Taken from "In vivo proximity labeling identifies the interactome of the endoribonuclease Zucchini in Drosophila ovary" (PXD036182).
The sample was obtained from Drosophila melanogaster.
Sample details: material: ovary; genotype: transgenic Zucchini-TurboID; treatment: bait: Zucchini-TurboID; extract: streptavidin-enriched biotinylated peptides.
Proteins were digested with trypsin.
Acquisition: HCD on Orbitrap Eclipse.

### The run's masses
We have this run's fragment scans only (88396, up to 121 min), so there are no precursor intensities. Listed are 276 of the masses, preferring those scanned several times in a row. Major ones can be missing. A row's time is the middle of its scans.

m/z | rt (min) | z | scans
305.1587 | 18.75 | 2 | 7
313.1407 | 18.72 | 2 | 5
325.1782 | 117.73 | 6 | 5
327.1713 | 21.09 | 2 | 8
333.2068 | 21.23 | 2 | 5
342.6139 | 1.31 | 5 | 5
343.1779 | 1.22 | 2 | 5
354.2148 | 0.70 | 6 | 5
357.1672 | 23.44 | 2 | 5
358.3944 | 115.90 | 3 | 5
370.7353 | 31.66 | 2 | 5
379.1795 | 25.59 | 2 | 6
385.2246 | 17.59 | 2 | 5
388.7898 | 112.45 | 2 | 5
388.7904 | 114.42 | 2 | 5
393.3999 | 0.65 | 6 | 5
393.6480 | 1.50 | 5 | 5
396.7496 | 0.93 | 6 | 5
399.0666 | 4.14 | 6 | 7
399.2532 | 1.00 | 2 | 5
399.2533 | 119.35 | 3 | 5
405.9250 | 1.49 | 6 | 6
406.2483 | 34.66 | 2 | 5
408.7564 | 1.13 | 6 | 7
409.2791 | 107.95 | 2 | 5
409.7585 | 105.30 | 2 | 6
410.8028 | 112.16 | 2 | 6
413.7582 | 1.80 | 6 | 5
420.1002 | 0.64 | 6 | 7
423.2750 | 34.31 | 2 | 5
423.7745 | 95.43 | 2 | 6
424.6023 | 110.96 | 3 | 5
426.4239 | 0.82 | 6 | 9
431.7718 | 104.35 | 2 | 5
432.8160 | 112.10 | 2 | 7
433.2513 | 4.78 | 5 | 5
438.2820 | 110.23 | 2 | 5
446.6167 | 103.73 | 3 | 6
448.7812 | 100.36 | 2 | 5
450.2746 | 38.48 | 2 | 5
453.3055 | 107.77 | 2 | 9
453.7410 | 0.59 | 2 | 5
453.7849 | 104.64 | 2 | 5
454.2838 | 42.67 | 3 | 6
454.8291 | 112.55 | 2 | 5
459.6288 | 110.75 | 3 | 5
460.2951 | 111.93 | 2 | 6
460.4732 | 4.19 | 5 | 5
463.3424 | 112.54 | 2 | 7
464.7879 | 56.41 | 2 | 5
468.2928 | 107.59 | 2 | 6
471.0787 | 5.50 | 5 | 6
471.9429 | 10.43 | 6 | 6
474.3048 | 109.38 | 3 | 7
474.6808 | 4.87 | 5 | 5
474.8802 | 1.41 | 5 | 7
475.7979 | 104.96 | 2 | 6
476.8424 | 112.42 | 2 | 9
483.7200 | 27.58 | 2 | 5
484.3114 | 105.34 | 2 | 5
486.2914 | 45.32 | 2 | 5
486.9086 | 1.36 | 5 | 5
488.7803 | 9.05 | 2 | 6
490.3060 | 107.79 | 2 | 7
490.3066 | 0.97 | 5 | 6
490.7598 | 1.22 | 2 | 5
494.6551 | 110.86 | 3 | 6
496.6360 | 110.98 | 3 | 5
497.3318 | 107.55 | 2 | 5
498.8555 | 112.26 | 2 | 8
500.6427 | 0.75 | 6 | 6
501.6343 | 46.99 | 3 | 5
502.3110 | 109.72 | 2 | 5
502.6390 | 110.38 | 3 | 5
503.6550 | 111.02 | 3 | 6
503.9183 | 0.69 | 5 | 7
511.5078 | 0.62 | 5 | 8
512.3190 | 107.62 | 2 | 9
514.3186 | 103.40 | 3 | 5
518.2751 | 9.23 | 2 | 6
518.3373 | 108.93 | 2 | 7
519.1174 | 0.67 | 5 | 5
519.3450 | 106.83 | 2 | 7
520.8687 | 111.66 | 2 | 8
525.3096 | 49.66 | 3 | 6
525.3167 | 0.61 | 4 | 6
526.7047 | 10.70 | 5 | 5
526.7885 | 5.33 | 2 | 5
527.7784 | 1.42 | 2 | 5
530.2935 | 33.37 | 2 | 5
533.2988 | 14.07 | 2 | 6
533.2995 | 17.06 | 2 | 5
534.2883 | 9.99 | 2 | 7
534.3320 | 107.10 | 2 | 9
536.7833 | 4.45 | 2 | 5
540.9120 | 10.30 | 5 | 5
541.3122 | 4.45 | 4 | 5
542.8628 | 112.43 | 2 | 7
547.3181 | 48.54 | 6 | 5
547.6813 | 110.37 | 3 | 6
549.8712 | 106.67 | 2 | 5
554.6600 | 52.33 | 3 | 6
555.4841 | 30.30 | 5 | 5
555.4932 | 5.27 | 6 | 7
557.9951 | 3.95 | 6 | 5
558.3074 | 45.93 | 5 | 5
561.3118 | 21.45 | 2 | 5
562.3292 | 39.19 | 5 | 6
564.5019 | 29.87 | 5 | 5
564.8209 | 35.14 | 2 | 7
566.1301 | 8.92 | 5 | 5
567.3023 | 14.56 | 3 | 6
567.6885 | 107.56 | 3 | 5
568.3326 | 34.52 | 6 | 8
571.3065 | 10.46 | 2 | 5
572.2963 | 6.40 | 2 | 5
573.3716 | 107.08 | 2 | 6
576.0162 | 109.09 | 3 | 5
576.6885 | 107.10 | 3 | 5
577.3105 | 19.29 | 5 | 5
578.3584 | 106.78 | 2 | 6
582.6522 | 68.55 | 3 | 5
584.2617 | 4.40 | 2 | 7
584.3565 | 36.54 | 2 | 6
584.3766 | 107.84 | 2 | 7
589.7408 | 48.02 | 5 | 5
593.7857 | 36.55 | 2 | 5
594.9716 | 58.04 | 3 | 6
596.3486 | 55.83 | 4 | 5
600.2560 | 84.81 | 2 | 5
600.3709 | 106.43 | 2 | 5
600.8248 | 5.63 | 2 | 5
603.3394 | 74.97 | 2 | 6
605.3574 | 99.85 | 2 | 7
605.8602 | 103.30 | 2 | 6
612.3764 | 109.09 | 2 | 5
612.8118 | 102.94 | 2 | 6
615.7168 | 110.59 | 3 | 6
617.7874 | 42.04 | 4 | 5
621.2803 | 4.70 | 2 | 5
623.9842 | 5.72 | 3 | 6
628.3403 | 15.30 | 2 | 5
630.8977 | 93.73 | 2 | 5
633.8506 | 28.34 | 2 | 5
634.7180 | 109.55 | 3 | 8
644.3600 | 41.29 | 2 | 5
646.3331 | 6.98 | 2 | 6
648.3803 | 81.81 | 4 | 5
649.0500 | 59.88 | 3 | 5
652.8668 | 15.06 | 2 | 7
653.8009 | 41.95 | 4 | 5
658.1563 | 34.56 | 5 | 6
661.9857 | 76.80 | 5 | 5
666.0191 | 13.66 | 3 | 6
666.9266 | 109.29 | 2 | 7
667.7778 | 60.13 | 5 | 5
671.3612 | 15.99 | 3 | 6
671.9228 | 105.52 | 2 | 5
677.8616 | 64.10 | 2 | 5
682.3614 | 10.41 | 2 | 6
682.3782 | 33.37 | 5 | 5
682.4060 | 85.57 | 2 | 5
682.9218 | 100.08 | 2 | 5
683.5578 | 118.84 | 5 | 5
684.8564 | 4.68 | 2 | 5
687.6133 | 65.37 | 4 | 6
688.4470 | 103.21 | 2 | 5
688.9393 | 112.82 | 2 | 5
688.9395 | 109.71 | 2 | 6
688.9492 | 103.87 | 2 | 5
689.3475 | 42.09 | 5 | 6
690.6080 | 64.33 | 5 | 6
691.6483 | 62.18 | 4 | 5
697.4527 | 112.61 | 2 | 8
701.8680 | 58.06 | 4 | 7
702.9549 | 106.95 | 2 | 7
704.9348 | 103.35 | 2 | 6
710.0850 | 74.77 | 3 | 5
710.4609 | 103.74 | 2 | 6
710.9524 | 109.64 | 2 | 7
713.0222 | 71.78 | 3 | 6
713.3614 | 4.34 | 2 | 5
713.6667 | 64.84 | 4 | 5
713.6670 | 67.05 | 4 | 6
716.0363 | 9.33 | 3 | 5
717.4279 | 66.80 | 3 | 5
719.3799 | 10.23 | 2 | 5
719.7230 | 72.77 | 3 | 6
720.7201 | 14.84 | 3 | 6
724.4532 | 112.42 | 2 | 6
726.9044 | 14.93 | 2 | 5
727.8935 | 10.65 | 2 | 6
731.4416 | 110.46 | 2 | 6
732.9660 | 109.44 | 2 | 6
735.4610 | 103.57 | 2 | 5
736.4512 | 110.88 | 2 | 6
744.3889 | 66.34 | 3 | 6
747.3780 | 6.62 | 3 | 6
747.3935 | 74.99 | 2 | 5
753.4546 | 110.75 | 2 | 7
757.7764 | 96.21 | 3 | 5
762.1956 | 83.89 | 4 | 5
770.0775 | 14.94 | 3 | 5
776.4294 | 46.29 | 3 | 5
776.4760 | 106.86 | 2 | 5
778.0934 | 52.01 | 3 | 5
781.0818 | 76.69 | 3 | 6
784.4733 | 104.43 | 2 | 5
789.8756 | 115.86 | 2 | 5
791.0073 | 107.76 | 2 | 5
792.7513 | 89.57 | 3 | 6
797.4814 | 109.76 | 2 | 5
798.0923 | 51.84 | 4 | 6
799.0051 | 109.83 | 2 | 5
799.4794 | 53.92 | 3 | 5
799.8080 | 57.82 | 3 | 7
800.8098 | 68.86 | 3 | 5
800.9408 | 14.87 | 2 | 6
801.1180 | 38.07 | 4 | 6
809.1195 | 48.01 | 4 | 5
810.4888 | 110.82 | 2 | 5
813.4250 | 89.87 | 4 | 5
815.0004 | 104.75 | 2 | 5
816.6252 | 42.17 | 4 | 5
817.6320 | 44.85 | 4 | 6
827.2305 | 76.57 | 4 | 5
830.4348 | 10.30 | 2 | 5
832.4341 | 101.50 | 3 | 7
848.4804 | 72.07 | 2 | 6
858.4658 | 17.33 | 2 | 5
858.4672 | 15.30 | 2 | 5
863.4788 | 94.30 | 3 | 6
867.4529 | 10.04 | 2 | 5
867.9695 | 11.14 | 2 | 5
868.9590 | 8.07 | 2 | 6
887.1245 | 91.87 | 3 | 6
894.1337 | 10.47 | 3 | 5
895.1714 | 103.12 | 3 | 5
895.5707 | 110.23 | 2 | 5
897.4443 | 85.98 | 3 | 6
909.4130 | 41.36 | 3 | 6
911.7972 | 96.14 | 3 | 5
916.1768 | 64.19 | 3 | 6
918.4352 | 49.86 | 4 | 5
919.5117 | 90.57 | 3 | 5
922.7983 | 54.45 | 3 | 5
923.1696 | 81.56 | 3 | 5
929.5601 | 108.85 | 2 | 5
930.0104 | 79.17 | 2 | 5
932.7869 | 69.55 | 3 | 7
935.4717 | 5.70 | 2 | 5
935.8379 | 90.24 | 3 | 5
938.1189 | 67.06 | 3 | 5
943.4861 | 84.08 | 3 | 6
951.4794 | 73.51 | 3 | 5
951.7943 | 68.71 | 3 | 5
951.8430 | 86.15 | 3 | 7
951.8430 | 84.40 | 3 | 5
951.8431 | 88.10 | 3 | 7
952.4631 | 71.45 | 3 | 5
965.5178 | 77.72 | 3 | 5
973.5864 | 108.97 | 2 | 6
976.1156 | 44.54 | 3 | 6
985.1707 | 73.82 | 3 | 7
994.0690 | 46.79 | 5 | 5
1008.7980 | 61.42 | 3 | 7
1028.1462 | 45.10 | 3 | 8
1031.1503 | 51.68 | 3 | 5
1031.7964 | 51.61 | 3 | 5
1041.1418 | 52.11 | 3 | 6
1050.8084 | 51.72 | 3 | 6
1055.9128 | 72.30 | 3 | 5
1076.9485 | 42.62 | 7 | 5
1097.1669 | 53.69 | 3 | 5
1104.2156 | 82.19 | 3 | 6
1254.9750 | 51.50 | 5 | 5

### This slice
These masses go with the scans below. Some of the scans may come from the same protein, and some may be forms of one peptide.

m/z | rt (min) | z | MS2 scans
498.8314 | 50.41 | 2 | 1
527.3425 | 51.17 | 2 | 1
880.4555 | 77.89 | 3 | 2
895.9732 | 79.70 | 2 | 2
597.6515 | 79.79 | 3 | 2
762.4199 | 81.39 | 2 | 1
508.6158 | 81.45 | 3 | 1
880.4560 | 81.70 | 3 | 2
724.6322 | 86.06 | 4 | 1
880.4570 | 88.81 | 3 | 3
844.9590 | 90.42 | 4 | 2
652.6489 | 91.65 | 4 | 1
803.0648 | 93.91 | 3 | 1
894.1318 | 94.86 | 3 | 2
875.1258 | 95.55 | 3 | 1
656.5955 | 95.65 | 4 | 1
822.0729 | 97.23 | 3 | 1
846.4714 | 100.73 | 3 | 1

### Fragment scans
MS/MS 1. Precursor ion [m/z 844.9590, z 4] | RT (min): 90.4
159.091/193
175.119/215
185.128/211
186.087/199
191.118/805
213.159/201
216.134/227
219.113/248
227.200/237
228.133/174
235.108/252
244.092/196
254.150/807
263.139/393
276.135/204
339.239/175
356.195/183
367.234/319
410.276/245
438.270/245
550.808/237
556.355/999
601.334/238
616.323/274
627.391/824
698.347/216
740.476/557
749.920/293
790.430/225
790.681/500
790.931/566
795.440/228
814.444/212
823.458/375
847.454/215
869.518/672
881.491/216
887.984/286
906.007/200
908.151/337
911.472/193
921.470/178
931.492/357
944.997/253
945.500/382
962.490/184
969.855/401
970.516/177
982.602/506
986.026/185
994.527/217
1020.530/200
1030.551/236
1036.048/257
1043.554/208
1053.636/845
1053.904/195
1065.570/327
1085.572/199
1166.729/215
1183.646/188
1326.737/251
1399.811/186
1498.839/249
Likeliest peptide: AFPGVLAYNVSKAAVDQFTAC[+57.0215]IALELAPKGVR - 99%
Protein: LD44221p (CG11005, Q8SX57)
Ion assignments: y1 (175.119), int LA (185.128), a2 (191.118), int VL (213.159), int SK (216.134), b2 (219.113), int AY (235.108), int DQ (244.092), int PGV (254.150), int QF (276.135), int PGVL (367.234), int LAPK (410.276), int PGVLA (438.270), y5 (556.355), int PGVLAY (601.334), y6 (627.391), y7 (740.476), y14^2+ (749.920), y30^4+ (790.430), y30^4+ iso1 (790.681), y30^4+ iso2 (790.931), y15-18^2+ (814.444), y15^2+ (823.458), y8 (869.518), y26^3+ (931.492), y17^2+ (944.997), y17^2+ iso1 (945.500), y9 (982.602), y18-17^2+ (986.026), y18^2+ (994.527), y10 (1053.636), y20^2+ (1065.570), y11 (1166.729), y12 (1326.737), y14 (1498.839)

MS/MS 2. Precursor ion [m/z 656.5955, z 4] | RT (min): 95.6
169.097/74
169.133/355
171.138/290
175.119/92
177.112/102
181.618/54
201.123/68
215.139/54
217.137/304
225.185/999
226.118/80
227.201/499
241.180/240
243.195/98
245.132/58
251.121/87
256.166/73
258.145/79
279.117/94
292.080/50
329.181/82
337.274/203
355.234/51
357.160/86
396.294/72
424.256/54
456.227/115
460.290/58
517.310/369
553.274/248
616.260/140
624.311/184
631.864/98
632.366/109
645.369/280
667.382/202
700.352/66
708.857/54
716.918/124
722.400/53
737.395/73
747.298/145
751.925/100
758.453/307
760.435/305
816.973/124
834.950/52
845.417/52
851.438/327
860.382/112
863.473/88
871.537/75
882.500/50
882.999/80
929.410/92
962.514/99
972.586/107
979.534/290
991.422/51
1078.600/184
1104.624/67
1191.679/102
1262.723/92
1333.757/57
Likeliest peptide: LMPAGMVC[+57.0215]MLSVAALVKNLATYNR - 99%
Protein: Transmembrane protein 14 homolog (CG5532, Q9W1K0)
Ion assignments: y1 (175.119), a2 (217.137), int PAG (226.118), b2 (245.132), int AAL (256.166), int SVA (258.145), int SVAA (329.181), int VAAL (355.234), int MPAG (357.160), int PAGMV (456.227), y4 (553.274), int PAGMVC[+57.0215] (616.260), y5 (624.311), y11^2+ (631.864), y11^2+ iso1 (632.366), y12^2+ (667.382), b7 (700.352), y13^2+ (716.918), y6 (737.395), y14-17^2+ (751.925), y14^2+ (760.435), y15^2+ (816.973), y7 (851.438), b8 (860.382), y16^2+ (882.500), y16^2+ iso1 (882.999), y17^2+ (962.514), y8 (979.534), b9 (991.422), y9 (1078.600), y10 (1191.679), y11 (1262.723), y12 (1333.757)
Probable co-eluting peptide: MFLTTGVIMTLLQGSVVR, charge 3, m/z 656.03; its peaks: b2 (279.117), y4 (460.290), y5 (517.310), y6 (645.369), y7 (758.453), b8 (863.473), y8 (871.537), y9 (972.586)

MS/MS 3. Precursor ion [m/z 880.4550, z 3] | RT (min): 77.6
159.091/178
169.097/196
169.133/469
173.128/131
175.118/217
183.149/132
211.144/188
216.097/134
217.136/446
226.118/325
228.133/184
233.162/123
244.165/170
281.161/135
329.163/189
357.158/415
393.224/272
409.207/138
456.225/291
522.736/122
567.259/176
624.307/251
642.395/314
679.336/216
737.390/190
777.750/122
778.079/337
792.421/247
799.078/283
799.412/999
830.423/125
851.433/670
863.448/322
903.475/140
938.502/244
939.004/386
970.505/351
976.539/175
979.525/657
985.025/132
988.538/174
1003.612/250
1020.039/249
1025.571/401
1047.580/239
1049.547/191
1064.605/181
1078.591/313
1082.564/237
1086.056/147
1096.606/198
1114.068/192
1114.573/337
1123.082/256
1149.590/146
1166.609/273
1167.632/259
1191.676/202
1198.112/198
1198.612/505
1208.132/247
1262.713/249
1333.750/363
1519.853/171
Against scan 2, the neutral mass is about 15.99 Da heavier. Recurring here: scan 2's y5, y6, y7, y8, y9, y10, y11 and y12. Shifted by that mass, divided by the ion's charge: scan 2's y17^2+ to 970.505.
Likeliest peptide: LMPAGMVC[+57.0215]M[+15.9949]LSVAALVKNLATYNR - 99%
Protein: Transmembrane protein 14 homolog (CG5532, Q9W1K0)
Ion assignments: y1 (175.118), a2 (217.136), int PAG (226.118), int MPAG (357.158), int PAGMV (456.225), y5 (624.307), y6 (737.390), y22^3+ (799.078), y7 (851.433), y17-64^2+ (938.502), y17-64^2+ iso1 (939.004), y17^2+ (970.505), y8 (979.525), y18^2+ (1020.039), y9 (1078.591), b21-17^2+ (1086.056), y20^2+ (1114.068), y20^2+ iso1 (1114.573), y21^2+ (1149.590), y10 (1191.676), y22^2+ (1198.112), y22^2+ iso1 (1198.612), y11 (1262.713), y12 (1333.750), y14 (1519.853)

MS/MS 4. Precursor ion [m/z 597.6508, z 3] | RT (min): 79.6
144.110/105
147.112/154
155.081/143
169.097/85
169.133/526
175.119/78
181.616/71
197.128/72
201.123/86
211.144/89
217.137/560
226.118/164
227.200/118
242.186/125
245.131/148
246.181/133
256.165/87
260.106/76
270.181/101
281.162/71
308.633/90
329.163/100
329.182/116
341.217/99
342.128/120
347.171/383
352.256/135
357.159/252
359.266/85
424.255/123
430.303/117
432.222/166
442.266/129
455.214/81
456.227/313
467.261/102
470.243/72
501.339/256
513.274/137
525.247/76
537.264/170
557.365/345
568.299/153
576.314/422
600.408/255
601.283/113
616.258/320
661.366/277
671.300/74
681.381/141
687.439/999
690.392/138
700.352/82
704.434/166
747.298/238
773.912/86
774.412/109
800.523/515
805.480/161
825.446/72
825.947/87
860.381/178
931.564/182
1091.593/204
Against scan 2, this peptide measures about 832.42 Da lighter. Shared peaks include scan 2's b2, b7 and b8. Moved by the same mass: that scan's y8 to 147.112 (y1 here), y9 to 246.181 (y2 here), y10 to 359.266 (y3 here), y11 to 430.303 (y4 here), y12 to 501.339 (y5 here).
Likeliest peptide: LMPAGMVC[+57.0215]MLSVAALVK - 99%
Protein: Transmembrane protein 14 homolog (CG5532, Q9W1K0)
Ion assignments: y1 (147.112), a2 (217.137), int PAG (226.118), b2 (245.131), y2 (246.181), int AAL (256.165), int AGM (260.106), int SVAA (329.182), int MPAG (357.159), y3 (359.266), y4 (430.303), int PAGMV (456.227), b5 (470.243), y5 (501.339), y6 (600.408), b6 (601.283), int PAGMVC[+57.0215] (616.258), y7 (687.439), b7 (700.352), y15^2+ (773.912), y15^2+ iso1 (774.412), y8 (800.523), b8 (860.381), y9 (931.564), y10 (1091.593)

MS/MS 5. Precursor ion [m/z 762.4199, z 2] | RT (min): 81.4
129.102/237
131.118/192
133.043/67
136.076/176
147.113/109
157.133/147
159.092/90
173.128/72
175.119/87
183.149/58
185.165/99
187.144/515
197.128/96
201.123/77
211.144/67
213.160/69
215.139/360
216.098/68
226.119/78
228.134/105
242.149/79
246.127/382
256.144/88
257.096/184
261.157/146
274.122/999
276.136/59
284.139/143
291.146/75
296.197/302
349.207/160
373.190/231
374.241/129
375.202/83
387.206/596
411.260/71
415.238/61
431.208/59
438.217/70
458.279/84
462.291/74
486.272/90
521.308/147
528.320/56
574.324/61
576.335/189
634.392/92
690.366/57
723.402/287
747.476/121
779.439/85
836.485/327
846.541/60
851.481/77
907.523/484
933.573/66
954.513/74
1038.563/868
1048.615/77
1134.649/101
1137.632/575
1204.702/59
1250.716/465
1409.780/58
Likeliest peptide: IC[+57.0215]LVMALFNITTK - 99%
Protein: CG2124 (Dmel\CG2124, Q9W2T3)
Ion assignments: y1-18 (129.102), immonium C(cam) (133.043), y1 (147.113), int LV-28 (185.165), int IT-28 (187.144), int IT-18 (197.128), int LV (213.160), int IT (215.139), int NI (228.134), a2 (246.127), int LF (261.157), b2 (274.122), y3 (349.207), int C[+57.0215]LV (373.190), int LFN (375.202), b3 (387.206), int LVMA (415.238), a4 (458.279), y4 (462.291), b4 (486.272), y5 (576.335), y6 (723.402), y7 (836.485), y8 (907.523), y9 (1038.563), y10 (1137.632), y11 (1250.716)

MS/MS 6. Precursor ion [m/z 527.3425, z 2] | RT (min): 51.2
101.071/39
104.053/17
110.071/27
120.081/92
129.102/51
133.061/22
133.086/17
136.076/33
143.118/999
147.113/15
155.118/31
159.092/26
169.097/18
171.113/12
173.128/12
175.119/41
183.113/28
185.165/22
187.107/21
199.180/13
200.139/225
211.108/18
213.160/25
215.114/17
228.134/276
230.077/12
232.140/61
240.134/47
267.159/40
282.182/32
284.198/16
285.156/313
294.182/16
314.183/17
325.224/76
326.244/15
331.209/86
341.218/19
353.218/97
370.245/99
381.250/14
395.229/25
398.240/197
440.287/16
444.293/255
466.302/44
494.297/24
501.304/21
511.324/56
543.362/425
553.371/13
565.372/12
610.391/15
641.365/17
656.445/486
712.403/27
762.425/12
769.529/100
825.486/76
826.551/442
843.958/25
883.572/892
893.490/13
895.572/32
Likeliest peptide: [+57.0215]-LGGLLVIVGR - 80%
Protein: LD44221p (CG11005, Q8SX57), if the peptide is right
Ion assignments: a1 (143.118), b1 (171.113), y1 (175.119), int LV-28 (185.165), a2 (200.139), int LV (213.160), y2-17 (215.114), b2 (228.134), y2 (232.140), int GLL (284.198), b3 (285.156), y3-17 (314.183), int LLV (326.244), y3 (331.209), int GGLL (341.218), a4 (370.245), b4 (398.240), y4 (444.293), b5 (511.324), y5 (543.362), b6 (610.391), y6 (656.445), y7 (769.529), y8 (826.551), y9 (883.572)

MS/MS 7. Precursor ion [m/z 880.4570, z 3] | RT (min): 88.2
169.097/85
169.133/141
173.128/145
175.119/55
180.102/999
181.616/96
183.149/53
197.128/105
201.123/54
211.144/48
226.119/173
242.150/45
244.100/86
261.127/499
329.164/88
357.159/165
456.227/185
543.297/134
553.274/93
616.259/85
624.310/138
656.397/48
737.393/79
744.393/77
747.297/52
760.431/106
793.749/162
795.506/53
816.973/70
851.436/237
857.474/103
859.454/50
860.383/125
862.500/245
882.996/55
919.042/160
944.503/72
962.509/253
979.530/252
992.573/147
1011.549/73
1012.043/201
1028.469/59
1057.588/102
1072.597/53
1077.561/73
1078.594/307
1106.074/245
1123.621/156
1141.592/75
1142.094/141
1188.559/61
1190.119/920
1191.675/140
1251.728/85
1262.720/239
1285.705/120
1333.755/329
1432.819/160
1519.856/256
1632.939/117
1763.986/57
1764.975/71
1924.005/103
The same precursor as scan 3, but 11 min later. A modification may sit on another residue here, which would move the fragments between the two sites. Shared peaks include scan 3's y6, y7, y8, y9, y10, y11, y12 and y14.
Likeliest peptide: LM[+15.9949]PAGMVC[+57.0215]MLSVAALVKNLATYNR - 99%
Protein: Transmembrane protein 14 homolog (CG5532, Q9W1K0)
Ion assignments: int PA (169.097), int LS-28 (173.128), y1 (175.119), b2-64 (197.128), int LS (201.123), int PAG (226.119), int VAA (242.150), b2 (261.127), int PAGM (357.159), int PAGMV (456.227), y4 (553.274), int PAGMVC[+57.0215] (616.259), y5 (624.310), y6 (737.393), y14^2+ (760.431), y22^3+ (793.749), y15^2+ (816.973), y7 (851.436), y17^2+ (962.509), y8 (979.530), y18^2+ (1012.043), y19^2+ (1077.561), y9 (1078.594), y20^2+ (1106.074), y21^2+ (1141.592), y21^2+ iso1 (1142.094), y22^2+ (1190.119), y10 (1191.675), y11 (1262.720), y12 (1333.755), y13 (1432.819), y14 (1519.856), y15 (1632.939), y16 (1763.986), y16 iso1 (1764.975), y17 (1924.005)

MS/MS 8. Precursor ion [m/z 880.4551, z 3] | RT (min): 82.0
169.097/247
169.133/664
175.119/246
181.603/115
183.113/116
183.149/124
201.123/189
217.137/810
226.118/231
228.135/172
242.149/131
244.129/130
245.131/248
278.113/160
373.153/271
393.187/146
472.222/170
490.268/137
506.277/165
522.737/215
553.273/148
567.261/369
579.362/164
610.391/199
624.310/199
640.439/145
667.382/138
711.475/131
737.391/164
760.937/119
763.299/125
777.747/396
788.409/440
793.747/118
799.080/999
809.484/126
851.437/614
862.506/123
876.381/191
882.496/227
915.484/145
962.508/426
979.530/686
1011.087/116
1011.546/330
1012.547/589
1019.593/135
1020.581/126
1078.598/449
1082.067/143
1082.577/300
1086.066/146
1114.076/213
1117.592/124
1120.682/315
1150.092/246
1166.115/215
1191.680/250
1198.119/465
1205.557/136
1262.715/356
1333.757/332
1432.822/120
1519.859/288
Same precursor as scan 3, but 4 min later. A modification may sit on another residue here, which would move the fragments between the two sites. The peaks in common include that scan's y9, y10, y11, y12, y14, y20^2+, y22^2+ and y22^3+.
Likeliest peptide: LMPAGM[+15.9949]VC[+57.0215]MLSVAALVKNLATYNR - 99%
Protein: Transmembrane protein 14 homolog (CG5532, Q9W1K0)
Ion assignments: int PA (169.097), y1 (175.119), int LS-18 (183.113), int LS (201.123), a2 (217.137), int PAG (226.118), int NL (228.135), int VAA (242.149), b2 (245.131), int YN (278.113), int PAGM[+15.9949] (373.153), int PAGM[+15.9949]V (472.222), y8^2+ (490.268), y4 (553.273), y5 (624.310), y12^2+ (667.382), y6 (737.391), y22^3+ (799.080), y7 (851.437), b8 (876.381), y16^2+ (882.496), y17^2+ (962.508), y8 (979.530), y9 (1078.598), y20-64^2+ (1082.067), y20-64^2+ iso1 (1082.577), b21-17^2+ (1086.066), y20^2+ (1114.076), y22-64^2+ (1166.115), y10 (1191.680), y22^2+ (1198.119), y11 (1262.715), y12 (1333.757), y13 (1432.822), y14 (1519.859)

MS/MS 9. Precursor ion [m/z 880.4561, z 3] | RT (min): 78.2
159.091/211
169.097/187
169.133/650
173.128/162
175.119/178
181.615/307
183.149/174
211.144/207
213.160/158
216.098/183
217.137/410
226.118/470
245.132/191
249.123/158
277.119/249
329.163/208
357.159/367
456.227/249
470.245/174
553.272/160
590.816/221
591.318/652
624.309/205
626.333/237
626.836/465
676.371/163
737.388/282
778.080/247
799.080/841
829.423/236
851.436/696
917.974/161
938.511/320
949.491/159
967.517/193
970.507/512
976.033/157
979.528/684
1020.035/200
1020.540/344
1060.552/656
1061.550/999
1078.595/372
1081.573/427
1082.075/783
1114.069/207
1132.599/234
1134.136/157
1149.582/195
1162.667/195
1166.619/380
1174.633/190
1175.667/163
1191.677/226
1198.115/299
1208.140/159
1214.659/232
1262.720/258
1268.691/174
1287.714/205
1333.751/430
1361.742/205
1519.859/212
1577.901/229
Same precursor as scan 7, but 10 min earlier. A modification may sit on another residue here, which would move the fragments between the two sites. The peaks in common include scan 7's y6, y7, y8, y9, y10, y11, y12 and y14.
Likeliest peptide: LMPAGMVC[+57.0215]M[+15.9949]LSVAALVKNLATYNR - 99%
Protein: Transmembrane protein 14 homolog (CG5532, Q9W1K0)
Ion assignments: y1 (175.119), a2 (217.137), int PAG (226.118), b2 (245.132), int MPAG (357.159), int PAGMV (456.227), b5 (470.245), y4 (553.272), y5 (624.309), y6 (737.388), y22^3+ (799.080), y7 (851.436), y17-64^2+ (938.511), y17^2+ (970.507), y8 (979.528), y18^2+ (1020.035), y18^2+ iso1 (1020.540), y9 (1078.595), y20-64^2+ (1082.075), y20^2+ (1114.069), y21^2+ (1149.582), y10 (1191.677), y22^2+ (1198.115), y11 (1262.720), y12 (1333.751), y14 (1519.859)

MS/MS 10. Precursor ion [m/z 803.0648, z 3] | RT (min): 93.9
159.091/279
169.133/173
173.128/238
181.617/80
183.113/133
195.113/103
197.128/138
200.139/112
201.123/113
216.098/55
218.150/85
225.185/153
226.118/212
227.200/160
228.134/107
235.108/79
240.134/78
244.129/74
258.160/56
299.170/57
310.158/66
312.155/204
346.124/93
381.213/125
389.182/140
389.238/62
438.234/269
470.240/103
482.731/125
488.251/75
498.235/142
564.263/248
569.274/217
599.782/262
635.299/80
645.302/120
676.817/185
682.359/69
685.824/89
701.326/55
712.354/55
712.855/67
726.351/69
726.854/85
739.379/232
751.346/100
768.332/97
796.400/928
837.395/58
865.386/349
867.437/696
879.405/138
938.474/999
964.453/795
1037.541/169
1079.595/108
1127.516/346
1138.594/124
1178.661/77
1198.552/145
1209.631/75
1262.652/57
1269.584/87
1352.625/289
Likeliest peptide: PVDWFGYVYAATVAAGGIMGYAK - 99%
Protein: Transmembrane protein 14 homolog (CG5532, Q9W1K0)
Ion assignments: immonium W (159.091), a2 (169.133), b2 (197.128), y2-18 (200.139), y2-17 (201.123), y2 (218.150), int AAT-18 (226.118), int GGI (228.134), int YA (235.108), int AAT (244.129), int VAAG (299.170), b3 (312.155), y3 (381.213), y4 (438.234), a4 (470.240), b4 (498.235), y5 (569.274), b5 (645.302), y6 (682.359), y7 (739.379), y8 (796.400), a7 (837.395), b7 (865.386), y9 (867.437), y10 (938.474), b8 (964.453), y11 (1037.541), b9 (1127.516), y12 (1138.594), b10 (1198.552), y13 (1209.631), y14-18 (1262.652), b11 (1269.584), b12-18 (1352.625)

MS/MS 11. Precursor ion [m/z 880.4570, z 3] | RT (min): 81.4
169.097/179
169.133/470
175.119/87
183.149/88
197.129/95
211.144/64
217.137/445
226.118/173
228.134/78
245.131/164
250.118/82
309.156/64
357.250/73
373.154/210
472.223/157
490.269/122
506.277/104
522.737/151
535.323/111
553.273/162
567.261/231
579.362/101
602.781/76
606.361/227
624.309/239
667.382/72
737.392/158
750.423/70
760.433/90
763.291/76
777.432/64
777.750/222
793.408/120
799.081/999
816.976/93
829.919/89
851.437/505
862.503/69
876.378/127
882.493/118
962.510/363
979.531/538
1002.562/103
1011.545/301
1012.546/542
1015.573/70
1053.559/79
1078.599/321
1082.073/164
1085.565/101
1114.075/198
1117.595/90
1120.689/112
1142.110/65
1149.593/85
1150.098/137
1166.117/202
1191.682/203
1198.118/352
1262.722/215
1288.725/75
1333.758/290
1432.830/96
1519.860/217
The same precursor as scan 7, but 7 min earlier. A modification may sit on another residue here, which would move the fragments between the two sites. Shared peaks include that scan's y10, y11, y12, y13, y14, y14^2+, y15^2+ and y17^2+.
Likeliest peptide: LMPAGM[+15.9949]VC[+57.0215]MLSVAALVKNLATYNR - 99%
Protein: Transmembrane protein 14 homolog (CG5532, Q9W1K0)
Ion assignments: int PA (169.097), y1 (175.119), a2 (217.137), int PAG (226.118), int NL (228.134), b2 (245.131), int PAGM[+15.9949] (373.154), int PAGM[+15.9949]V (472.223), y8^2+ (490.269), y4 (553.273), y5 (624.309), y12^2+ (667.382), y6 (737.392), y14^2+ (760.433), y22^3+ (799.081), y15^2+ (816.976), y7 (851.437), b8 (876.378), y16^2+ (882.493), y17^2+ (962.510), y8 (979.531), y19-64^2+ (1053.559), y9 (1078.599), y20-64^2+ (1082.073), y19^2+ (1085.565), y20^2+ (1114.075), y21-64^2+ (1117.595), y21^2+ (1149.593), y21^2+ iso1 (1150.098), y22-64^2+ (1166.117), y10 (1191.682), y22^2+ (1198.118), y11 (1262.722), y12 (1333.758), y13 (1432.830), y14 (1519.860)

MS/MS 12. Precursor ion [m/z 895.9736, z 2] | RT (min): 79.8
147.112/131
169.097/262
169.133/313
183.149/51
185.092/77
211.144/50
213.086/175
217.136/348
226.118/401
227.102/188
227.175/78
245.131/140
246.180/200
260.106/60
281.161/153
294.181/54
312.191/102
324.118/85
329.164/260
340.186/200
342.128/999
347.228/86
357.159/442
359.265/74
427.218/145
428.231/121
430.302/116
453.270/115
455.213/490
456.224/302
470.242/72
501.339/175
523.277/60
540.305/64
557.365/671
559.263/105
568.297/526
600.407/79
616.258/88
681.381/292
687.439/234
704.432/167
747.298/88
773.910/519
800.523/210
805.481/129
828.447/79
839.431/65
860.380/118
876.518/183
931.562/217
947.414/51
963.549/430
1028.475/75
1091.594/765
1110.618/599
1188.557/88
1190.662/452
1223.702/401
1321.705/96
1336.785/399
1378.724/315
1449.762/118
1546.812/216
The same neutral mass as scan 4, at another charge and at about the same time. Shared peaks include that scan's y4, y5, y6, y7, y8, y9, y10 and y15^2+.
Likeliest peptide: LMPAGMVC[+57.0215]MLSVAALVK - 99%
Protein: Transmembrane protein 14 homolog (CG5532, Q9W1K0)
Ion assignments: y1 (147.112), a2 (217.136), int PAG (226.118), b2 (245.131), y2 (246.180), int AGM (260.106), int MPAG (357.159), y3 (359.265), y4 (430.302), int PAGMV (456.224), b5 (470.242), y5 (501.339), y6 (600.407), int PAGMVC[+57.0215] (616.258), y7 (687.439), y15^2+ (773.910), y8 (800.523), y16^2+ (839.431), b8 (860.380), y9 (931.562), y10 (1091.594), y11 (1190.662), y12 (1321.705), y13 (1378.724), y14 (1449.762), y15 (1546.812)

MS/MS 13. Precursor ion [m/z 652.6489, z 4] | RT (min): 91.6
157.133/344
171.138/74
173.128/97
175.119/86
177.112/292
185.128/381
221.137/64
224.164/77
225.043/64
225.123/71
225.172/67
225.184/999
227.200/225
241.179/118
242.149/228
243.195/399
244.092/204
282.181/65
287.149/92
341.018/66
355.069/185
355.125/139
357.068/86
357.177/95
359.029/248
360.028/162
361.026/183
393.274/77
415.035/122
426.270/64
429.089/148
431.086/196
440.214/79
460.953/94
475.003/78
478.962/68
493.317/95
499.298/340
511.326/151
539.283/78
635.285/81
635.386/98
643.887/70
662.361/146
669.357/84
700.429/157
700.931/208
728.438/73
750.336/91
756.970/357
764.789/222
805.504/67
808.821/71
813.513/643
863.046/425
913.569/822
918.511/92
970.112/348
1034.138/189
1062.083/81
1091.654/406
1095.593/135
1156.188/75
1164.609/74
Likeliest peptide: IALQDQLTVLILRVIQKYPNLR - 99%
Protein: RE60063p (Dmel\CG17883, Q9W5H8)
Ion assignments: a2 (157.133), y1 (175.119), b2 (185.128), int LQ (242.149), int QD (244.092), int LQD (357.177), b4 (426.270), y4 (499.298), y10^2+ (643.887), y5 (662.361), b6 (669.357), y11^2+ (700.429), y11^2+ iso1 (700.931), y12^2+ (756.970), y13^2+ (813.513), y14^2+ (863.046), y15^2+ (913.569), y7 (918.511), y16^2+ (970.112), y17^2+ (1034.138), y18^2+ (1091.654)

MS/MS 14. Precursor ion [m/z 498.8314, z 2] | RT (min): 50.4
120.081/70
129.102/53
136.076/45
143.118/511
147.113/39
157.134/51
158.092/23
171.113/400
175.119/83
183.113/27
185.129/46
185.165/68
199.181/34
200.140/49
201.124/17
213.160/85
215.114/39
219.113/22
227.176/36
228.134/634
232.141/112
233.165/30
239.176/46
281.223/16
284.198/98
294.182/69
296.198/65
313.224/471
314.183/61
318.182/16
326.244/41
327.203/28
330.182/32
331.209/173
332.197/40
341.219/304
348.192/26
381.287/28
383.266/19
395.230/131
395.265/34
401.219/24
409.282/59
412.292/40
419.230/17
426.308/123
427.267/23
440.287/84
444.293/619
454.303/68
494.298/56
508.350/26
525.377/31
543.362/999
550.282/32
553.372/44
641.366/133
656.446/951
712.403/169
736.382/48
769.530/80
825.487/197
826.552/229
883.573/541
Likeliest peptide: LGGLLVIVGR - 99%
Protein: LD44221p (CG11005, Q8SX57)
Ion assignments: a2 (143.118), y1-17 (158.092), b2 (171.113), y1 (175.119), int LV-28 (185.165), int LL-28 (199.181), a3 (200.140), int LV (213.160), y2-17 (215.114), int LL (227.176), b3 (228.134), y2 (232.141), a4 (313.224), y3-17 (314.183), int LLV (326.244), y3 (331.209), b4 (341.219), int GLLV (383.266), a5 (426.308), y4-17 (427.267), y4 (444.293), b5 (454.303), a6 (525.377), y5 (543.362), b6 (553.372), y6 (656.446), y7 (769.530), y8 (826.552), y9 (883.573)
Probable co-eluting peptide: AVLAFVTFK, charge 2, m/z 498.30; its peaks: y1 (147.113), b3 (284.198), y2 (294.182), y3 (395.230), y4 (494.298), y5 (641.366), y6 (712.403), y7 (825.487)

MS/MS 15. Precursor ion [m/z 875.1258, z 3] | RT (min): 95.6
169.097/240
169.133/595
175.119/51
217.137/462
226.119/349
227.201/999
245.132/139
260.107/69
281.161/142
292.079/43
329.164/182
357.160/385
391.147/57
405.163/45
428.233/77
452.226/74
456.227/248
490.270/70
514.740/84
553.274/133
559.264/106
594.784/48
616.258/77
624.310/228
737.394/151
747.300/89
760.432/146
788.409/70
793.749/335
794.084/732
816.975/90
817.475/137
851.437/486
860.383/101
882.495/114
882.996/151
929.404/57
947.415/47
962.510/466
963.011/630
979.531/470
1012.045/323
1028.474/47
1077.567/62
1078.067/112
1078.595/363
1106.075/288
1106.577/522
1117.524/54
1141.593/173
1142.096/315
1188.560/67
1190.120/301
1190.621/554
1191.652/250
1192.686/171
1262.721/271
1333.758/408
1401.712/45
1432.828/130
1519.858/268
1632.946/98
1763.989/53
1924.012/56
Same neutral mass as scan 2, at another charge and at about the same time. Recurring here: scan 2's y8, y9, y11, y12, y14^2+, y15^2+, y16^2+ and y17^2+.
Likeliest peptide: LMPAGMVC[+57.0215]MLSVAALVKNLATYNR - 99%
Protein: Transmembrane protein 14 homolog (CG5532, Q9W1K0)
Ion assignments: int PA (169.097), y1 (175.119), a2 (217.137), int PAG (226.119), b2 (245.132), int VC[+57.0215] (260.107), int C[+57.0215]M (292.079), int MPAG (357.160), int MVC[+57.0215] (391.147), int C[+57.0215]ML (405.163), y3 (452.226), int PAGMV (456.227), y8^2+ (490.270), y4 (553.274), int PAGMVC[+57.0215] (616.258), y5 (624.310), y6 (737.394), y14^2+ (760.432), y22^3+ (793.749), y22^3+ iso1 (794.084), y15^2+ (816.975), y15^2+ iso1 (817.475), y7 (851.437), b8 (860.383), y16^2+ (882.495), y16^2+ iso1 (882.996), y17^2+ (962.510), y17^2+ iso1 (963.011), y8 (979.531), y18^2+ (1012.045), y19^2+ (1077.567), b21-17^2+ (1078.067), y9 (1078.595), y20^2+ (1106.075), y20^2+ iso1 (1106.577), y21^2+ (1141.593), y21^2+ iso1 (1142.096), y22^2+ (1190.120), y22^2+ iso1 (1190.621), y11 (1262.721), y12 (1333.758), y13 (1432.828), y14 (1519.858), y15 (1632.946), y16 (1763.989), y17 (1924.012)

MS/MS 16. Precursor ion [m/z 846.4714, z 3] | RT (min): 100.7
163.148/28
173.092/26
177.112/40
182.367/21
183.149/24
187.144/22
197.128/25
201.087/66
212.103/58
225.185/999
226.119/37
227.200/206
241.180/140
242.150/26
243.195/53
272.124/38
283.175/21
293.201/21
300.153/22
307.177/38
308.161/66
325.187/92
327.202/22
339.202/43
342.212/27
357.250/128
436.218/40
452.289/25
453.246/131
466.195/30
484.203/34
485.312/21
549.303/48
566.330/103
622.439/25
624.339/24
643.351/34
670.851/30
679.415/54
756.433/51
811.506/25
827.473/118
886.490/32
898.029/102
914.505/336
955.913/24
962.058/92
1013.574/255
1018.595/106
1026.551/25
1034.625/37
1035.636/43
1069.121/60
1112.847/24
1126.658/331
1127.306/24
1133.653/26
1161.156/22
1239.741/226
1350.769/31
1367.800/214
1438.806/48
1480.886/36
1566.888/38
Likeliest peptide: EAAETLQGEIGVVREMLQLLPLK - 90%
Protein: KIF-binding protein (CG14043, Q9VMX1)
Ion assignments: a2 (173.092), b2 (201.087), b3 (272.124), y3 (357.250), b5-18 (484.203), y16^2+ (898.029), y17^2+ (962.058), y18^2+ (1018.595), y19^2+ (1069.121), y20^2+ (1133.653)

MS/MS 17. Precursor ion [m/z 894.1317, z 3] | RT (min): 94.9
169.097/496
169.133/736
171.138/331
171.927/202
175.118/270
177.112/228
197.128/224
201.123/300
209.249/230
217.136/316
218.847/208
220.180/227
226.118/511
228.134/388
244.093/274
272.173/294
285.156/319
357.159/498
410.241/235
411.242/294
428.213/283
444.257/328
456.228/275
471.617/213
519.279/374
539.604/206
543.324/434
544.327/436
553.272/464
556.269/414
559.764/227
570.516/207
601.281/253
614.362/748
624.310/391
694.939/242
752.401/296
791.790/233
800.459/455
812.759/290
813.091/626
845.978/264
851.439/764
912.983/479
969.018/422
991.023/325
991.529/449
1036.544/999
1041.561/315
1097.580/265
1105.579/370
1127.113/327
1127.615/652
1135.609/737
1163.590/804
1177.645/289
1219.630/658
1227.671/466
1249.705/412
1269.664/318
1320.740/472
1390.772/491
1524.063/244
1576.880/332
Likeliest peptide: LMPAGMVC[+57.0215]MLSVAALVK[+57.0215]NLATYNR - 40%
Protein: Transmembrane protein 14 homolog (CG5532, Q9W1K0), if the peptide is right
Ion assignments: y1 (175.118), a2 (217.136), int PAG (226.118), int MPAG (357.159), int PAGMV (456.228), y4 (553.272), b6 (601.281), y5 (624.310), y22^3+ (812.759), y22^3+ iso1 (813.091), y7 (851.439), y17^2+ (991.023), y17^2+ iso1 (991.529), y8 (1036.544), y9 (1135.609), y12 (1390.772), y14 (1576.880)

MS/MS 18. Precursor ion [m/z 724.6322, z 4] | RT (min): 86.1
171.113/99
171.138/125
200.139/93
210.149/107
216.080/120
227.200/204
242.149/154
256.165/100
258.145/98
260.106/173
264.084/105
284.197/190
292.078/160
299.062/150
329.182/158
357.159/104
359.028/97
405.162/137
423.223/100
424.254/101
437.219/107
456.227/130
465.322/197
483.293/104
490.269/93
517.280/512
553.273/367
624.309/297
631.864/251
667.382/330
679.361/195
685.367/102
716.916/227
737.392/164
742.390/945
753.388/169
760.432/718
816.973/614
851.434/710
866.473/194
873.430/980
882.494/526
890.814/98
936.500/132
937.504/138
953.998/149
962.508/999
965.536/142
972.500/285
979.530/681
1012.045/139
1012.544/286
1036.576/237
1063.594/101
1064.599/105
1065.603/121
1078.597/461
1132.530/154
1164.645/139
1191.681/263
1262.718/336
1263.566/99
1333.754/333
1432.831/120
Compared with scan 15, this peptide measures about 272.14 Da heavier. Shared peaks include scan 15's y11, y12, y13, y14^2+, y15^2+, y16^2+, y17^2+ and y18^2+. Shifted by that mass: that scan's b2 to 517.280 (b5 here), b8 to 1132.530 (b11 here).
Likeliest peptide: SGKLMPAGMVC[+57.0215]MLSVAALVKNLATYNR - 99%
Protein: Transmembrane protein 14 homolog (CG5532, Q9W1K0)
Ion assignments: int VA (171.113), int VAA (242.149), int AAL (256.165), int SVA (258.145), int VC[+57.0215] (260.106), int C[+57.0215]M-28 (264.084), int ALV (284.197), int C[+57.0215]M (292.078), int SVAA (329.182), int MPAG (357.159), int C[+57.0215]ML (405.162), b9^2+ (437.219), int PAGMV (456.227), y8^2+ (490.269), b5 (517.280), y4 (553.273), y5 (624.309), y11^2+ (631.864), y12^2+ (667.382), b7 (685.367), y13^2+ (716.916), y6 (737.392), b8 (742.390), y14^2+ (760.432), y15^2+ (816.973), y7 (851.434), b9 (873.430), y16^2+ (882.494), y17-17^2+ (953.998), y17^2+ (962.508), b10 (972.500), y8 (979.530), y18^2+ (1012.045), y18^2+ iso1 (1012.544), y9 (1078.597), b11 (1132.530), y10 (1191.681), y11 (1262.718), b12 (1263.566), y12 (1333.754), y13 (1432.831)

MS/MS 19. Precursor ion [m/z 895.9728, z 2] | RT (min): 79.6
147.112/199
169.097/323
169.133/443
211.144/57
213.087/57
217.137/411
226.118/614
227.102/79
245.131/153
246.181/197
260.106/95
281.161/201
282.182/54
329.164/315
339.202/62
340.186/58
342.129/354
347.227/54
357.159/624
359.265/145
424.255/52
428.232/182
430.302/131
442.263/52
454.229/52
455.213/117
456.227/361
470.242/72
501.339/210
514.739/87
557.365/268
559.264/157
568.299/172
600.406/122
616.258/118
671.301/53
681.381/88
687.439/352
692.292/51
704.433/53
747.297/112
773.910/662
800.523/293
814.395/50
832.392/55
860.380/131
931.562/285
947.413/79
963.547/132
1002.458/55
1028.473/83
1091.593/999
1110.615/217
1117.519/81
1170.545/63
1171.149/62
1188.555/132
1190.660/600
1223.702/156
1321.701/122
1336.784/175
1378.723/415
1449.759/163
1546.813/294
Same neutral mass as scan 4, at another charge and at about the same time. Recurring here: scan 4's y4, y5, y6, y7, y8, y9, y10 and y15^2+.
Likeliest peptide: LMPAGMVC[+57.0215]MLSVAALVK - 99%
Protein: Transmembrane protein 14 homolog (CG5532, Q9W1K0)
Ion assignments: y1 (147.112), int PA (169.097), a2 (217.137), int PAG (226.118), b2 (245.131), y2 (246.181), int VC[+57.0215] (260.106), int MPAG (357.159), y3 (359.265), y4 (430.302), int PAGMV (456.227), b5 (470.242), y5 (501.339), y6 (600.406), int PAGMVC[+57.0215] (616.258), y7 (687.439), y15^2+ (773.910), y8 (800.523), b8 (860.380), y9 (931.562), y10 (1091.593), y11 (1190.660), y12 (1321.701), y13 (1378.723), y14 (1449.759), y15 (1546.813)

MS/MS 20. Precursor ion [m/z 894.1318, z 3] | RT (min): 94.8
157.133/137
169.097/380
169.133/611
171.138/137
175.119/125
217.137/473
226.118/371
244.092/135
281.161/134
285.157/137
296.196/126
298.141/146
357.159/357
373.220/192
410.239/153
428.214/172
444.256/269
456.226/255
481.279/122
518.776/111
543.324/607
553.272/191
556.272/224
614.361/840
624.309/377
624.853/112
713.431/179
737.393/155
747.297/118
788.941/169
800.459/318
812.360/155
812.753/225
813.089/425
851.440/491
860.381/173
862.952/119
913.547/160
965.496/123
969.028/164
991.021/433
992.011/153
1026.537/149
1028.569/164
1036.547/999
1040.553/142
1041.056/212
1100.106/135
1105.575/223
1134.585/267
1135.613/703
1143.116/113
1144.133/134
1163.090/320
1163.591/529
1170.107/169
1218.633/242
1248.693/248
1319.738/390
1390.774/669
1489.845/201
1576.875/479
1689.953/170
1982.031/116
Compared with scan 15, the neutral mass is about 57.02 Da heavier. Shared peaks include scan 15's b8, y1, y4, y5, y6 and y7. Shifted by that mass, divided by the ion's charge: scan 15's y8 to 1036.547, y8^2+ to 518.776, y9 to 1135.613, y11 to 1319.738, y12 to 1390.774.
Likeliest peptide: LMPAGMVC[+57.0215]MLSVAALVK[+57.0215]NLATYNR - 90%
Protein: Transmembrane protein 14 homolog (CG5532, Q9W1K0)
Ion assignments: int PA (169.097), y1 (175.119), a2 (217.137), int PAG (226.118), int MPAG (357.159), int PAGMV (456.226), y8^2+ (518.776), y4 (553.272), y5 (624.309), y10^2+ (624.853), y6 (737.393), y14^2+ (788.941), y22^3+ (812.753), y22^3+ iso1 (813.089), y7 (851.440), b8 (860.381), y17^2+ (991.021), y8 (1036.547), y18^2+ (1040.553), y18^2+ iso1 (1041.056), y20^2+ (1134.585), y9 (1135.613), y21^2+ (1170.107), y22^2+ (1218.633), y10 (1248.693), y11 (1319.738), y12 (1390.774), y13 (1489.845), y14 (1576.875), y15 (1689.953)

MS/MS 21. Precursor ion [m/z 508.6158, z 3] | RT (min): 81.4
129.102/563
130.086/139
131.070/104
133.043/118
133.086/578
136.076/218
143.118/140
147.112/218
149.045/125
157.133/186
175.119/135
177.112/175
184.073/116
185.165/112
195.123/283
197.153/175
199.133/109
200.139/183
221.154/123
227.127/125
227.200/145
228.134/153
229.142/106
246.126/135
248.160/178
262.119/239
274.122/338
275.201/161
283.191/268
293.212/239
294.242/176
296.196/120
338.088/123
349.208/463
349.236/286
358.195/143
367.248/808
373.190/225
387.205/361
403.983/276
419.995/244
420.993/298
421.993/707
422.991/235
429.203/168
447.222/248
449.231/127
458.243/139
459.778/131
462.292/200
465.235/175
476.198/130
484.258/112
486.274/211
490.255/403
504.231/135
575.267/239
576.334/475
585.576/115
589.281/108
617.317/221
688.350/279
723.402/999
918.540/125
Same neutral mass as scan 5, in a different charge state and at about the same time. Shared peaks include scan 5's b2, b3, b4, y1, y3, y4, y5 and y6.
Likeliest peptide: IC[+57.0215]LVMALFNITTK - 99%
Protein: CG2124 (Dmel\CG2124, Q9W2T3)
Ion assignments: y1-18 (129.102), y1-17 (130.086), immonium C(cam) (133.043), y1 (147.112), a2 (246.126), y2 (248.160), b2 (274.122), y3 (349.208), int C[+57.0215]LV (373.190), b3 (387.205), y4 (462.292), b4 (486.274), int C[+57.0215]LVM (504.231), y5 (576.334), b5 (617.317), b6 (688.350), y6 (723.402)

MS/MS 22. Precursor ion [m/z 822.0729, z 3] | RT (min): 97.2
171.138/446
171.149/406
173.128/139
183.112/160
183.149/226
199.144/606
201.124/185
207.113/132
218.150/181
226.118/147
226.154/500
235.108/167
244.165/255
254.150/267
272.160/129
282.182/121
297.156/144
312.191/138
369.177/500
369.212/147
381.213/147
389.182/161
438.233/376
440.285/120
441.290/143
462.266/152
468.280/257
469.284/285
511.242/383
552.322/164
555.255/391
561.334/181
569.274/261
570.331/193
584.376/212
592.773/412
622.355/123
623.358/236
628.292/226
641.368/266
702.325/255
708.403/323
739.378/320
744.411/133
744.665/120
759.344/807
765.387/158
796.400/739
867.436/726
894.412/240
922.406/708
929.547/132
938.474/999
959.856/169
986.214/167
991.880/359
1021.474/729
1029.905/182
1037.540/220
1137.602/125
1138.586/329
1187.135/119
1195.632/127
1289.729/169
Against scan 10, the neutral mass is about 57.02 Da heavier. The peaks in common include scan 10's y4, y5, y7, y8, y9, y10, y11 and y12. Moved by the same mass: that scan's b2 to 254.150, b3 to 369.177, b4 to 555.255, b5 to 702.325, b7 to 922.406.
Likeliest peptide: [+57.0215]-PVDWFGYVYAATVAAGGIMGYAK - 70%
Protein: Transmembrane protein 14 homolog (CG5532, Q9W1K0), if the peptide is right
Ion assignments: y2-17 (201.124), int YA-28 (207.113), y2 (218.150), a2 (226.154), int YA (235.108), b2 (254.150), int ATV (272.160), b3 (369.177), y3 (381.213), y4 (438.233), b4 (555.255), y5 (569.274), b5 (702.325), y7 (739.378), b6 (759.344), y8 (796.400), y9 (867.436), a7 (894.412), b7 (922.406), y10 (938.474), b8 (1021.474), y11 (1037.540), y12 (1138.586)

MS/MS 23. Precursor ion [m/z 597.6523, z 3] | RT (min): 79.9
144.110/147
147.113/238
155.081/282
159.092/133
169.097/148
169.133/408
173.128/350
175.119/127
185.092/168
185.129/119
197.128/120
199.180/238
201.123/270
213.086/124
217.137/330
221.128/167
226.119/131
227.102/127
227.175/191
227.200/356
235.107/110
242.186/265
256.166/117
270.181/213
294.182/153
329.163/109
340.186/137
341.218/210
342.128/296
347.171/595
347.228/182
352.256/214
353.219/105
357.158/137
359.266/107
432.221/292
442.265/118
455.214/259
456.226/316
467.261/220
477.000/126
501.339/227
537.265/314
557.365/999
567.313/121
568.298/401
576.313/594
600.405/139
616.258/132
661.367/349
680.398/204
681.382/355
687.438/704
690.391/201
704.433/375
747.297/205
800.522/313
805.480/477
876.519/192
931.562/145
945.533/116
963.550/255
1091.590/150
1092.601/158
Same neutral mass as scan 12, at another charge and at about the same time. Recurring here: that scan's y1, y3, y5, y6, y7, y8, y9 and y10.
Likeliest peptide: LMPAGMVC[+57.0215]MLSVAALVK - 99%
Protein: Transmembrane protein 14 homolog (CG5532, Q9W1K0)
Ion assignments: y1 (147.113), a2 (217.137), y3 (359.266), y5 (501.339), y6 (600.405), y7 (687.438), y8 (800.522), y9 (931.562), y10 (1091.590), y10 iso1 (1092.601)

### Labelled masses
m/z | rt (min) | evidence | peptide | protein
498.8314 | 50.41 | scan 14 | LGGLLVIVGR | LD44221p (Q8SX57)
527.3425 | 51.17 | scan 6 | [+57.0215]-LGGLLVIVGR (uncertain) | LD44221p (Q8SX57), if the peptide is right
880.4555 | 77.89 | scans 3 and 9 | LMPAGMVC[+57.0215]M[+15.9949]LSVAALVKNLATYNR | CG5532
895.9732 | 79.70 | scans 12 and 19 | LMPAGMVC[+57.0215]MLSVAALVK | CG5532
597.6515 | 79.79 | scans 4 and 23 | LMPAGMVC[+57.0215]MLSVAALVK | CG5532
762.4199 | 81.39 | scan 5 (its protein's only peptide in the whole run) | IC[+57.0215]LVMALFNITTK | CG2124 (Q9W2T3) (rests on one peptide)
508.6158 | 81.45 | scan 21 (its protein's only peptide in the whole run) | IC[+57.0215]LVMALFNITTK | CG2124 (Q9W2T3) (rests on one peptide)
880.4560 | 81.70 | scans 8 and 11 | LMPAGM[+15.9949]VC[+57.0215]MLSVAALVKNLATYNR | CG5532
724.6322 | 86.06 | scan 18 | SGKLMPAGMVC[+57.0215]MLSVAALVKNLATYNR | CG5532
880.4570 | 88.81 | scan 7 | LM[+15.9949]PAGMVC[+57.0215]MLSVAALVKNLATYNR | CG5532
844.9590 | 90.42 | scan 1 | AFPGVLAYNVSKAAVDQFTAC[+57.0215]IALELAPKGVR | LD44221p (Q8SX57)
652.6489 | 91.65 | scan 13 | IALQDQLTVLILRVIQKYPNLR | RE60063p (Q9W5H8)
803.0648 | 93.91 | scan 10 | PVDWFGYVYAATVAAGGIMGYAK | CG5532
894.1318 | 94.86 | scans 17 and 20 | LMPAGMVC[+57.0215]MLSVAALVK[+57.0215]NLATYNR | CG5532
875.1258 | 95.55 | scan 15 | LMPAGMVC[+57.0215]MLSVAALVKNLATYNR | CG5532
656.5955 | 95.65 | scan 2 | LMPAGMVC[+57.0215]MLSVAALVKNLATYNR | CG5532
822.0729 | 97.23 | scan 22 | [+57.0215]-PVDWFGYVYAATVAAGGIMGYAK (uncertain) | CG5532, if the peptide is right
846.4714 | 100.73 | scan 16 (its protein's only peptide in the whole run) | EAAETLQGEIGVVREMLQLLPLK | CG14043 (rests on one peptide)

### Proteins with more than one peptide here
- Scans 1 and 14: 2 peptides of LD44221p (CG11005, Q8SX57). These scans cover residues 29-38 and 148-179 of its 257 residues. Scan 6 may belong here too.
- Scans 2, 3, 4, 7, 8, 9, 10, 11, 12, 15, 18, 19, 20 and 23: 4 peptides of Transmembrane protein 14 homolog (CG5532, Q9W1K0). These scans cover residues 2-24 and 76-102 of its 112 residues. Scans 17 and 22 may belong here too.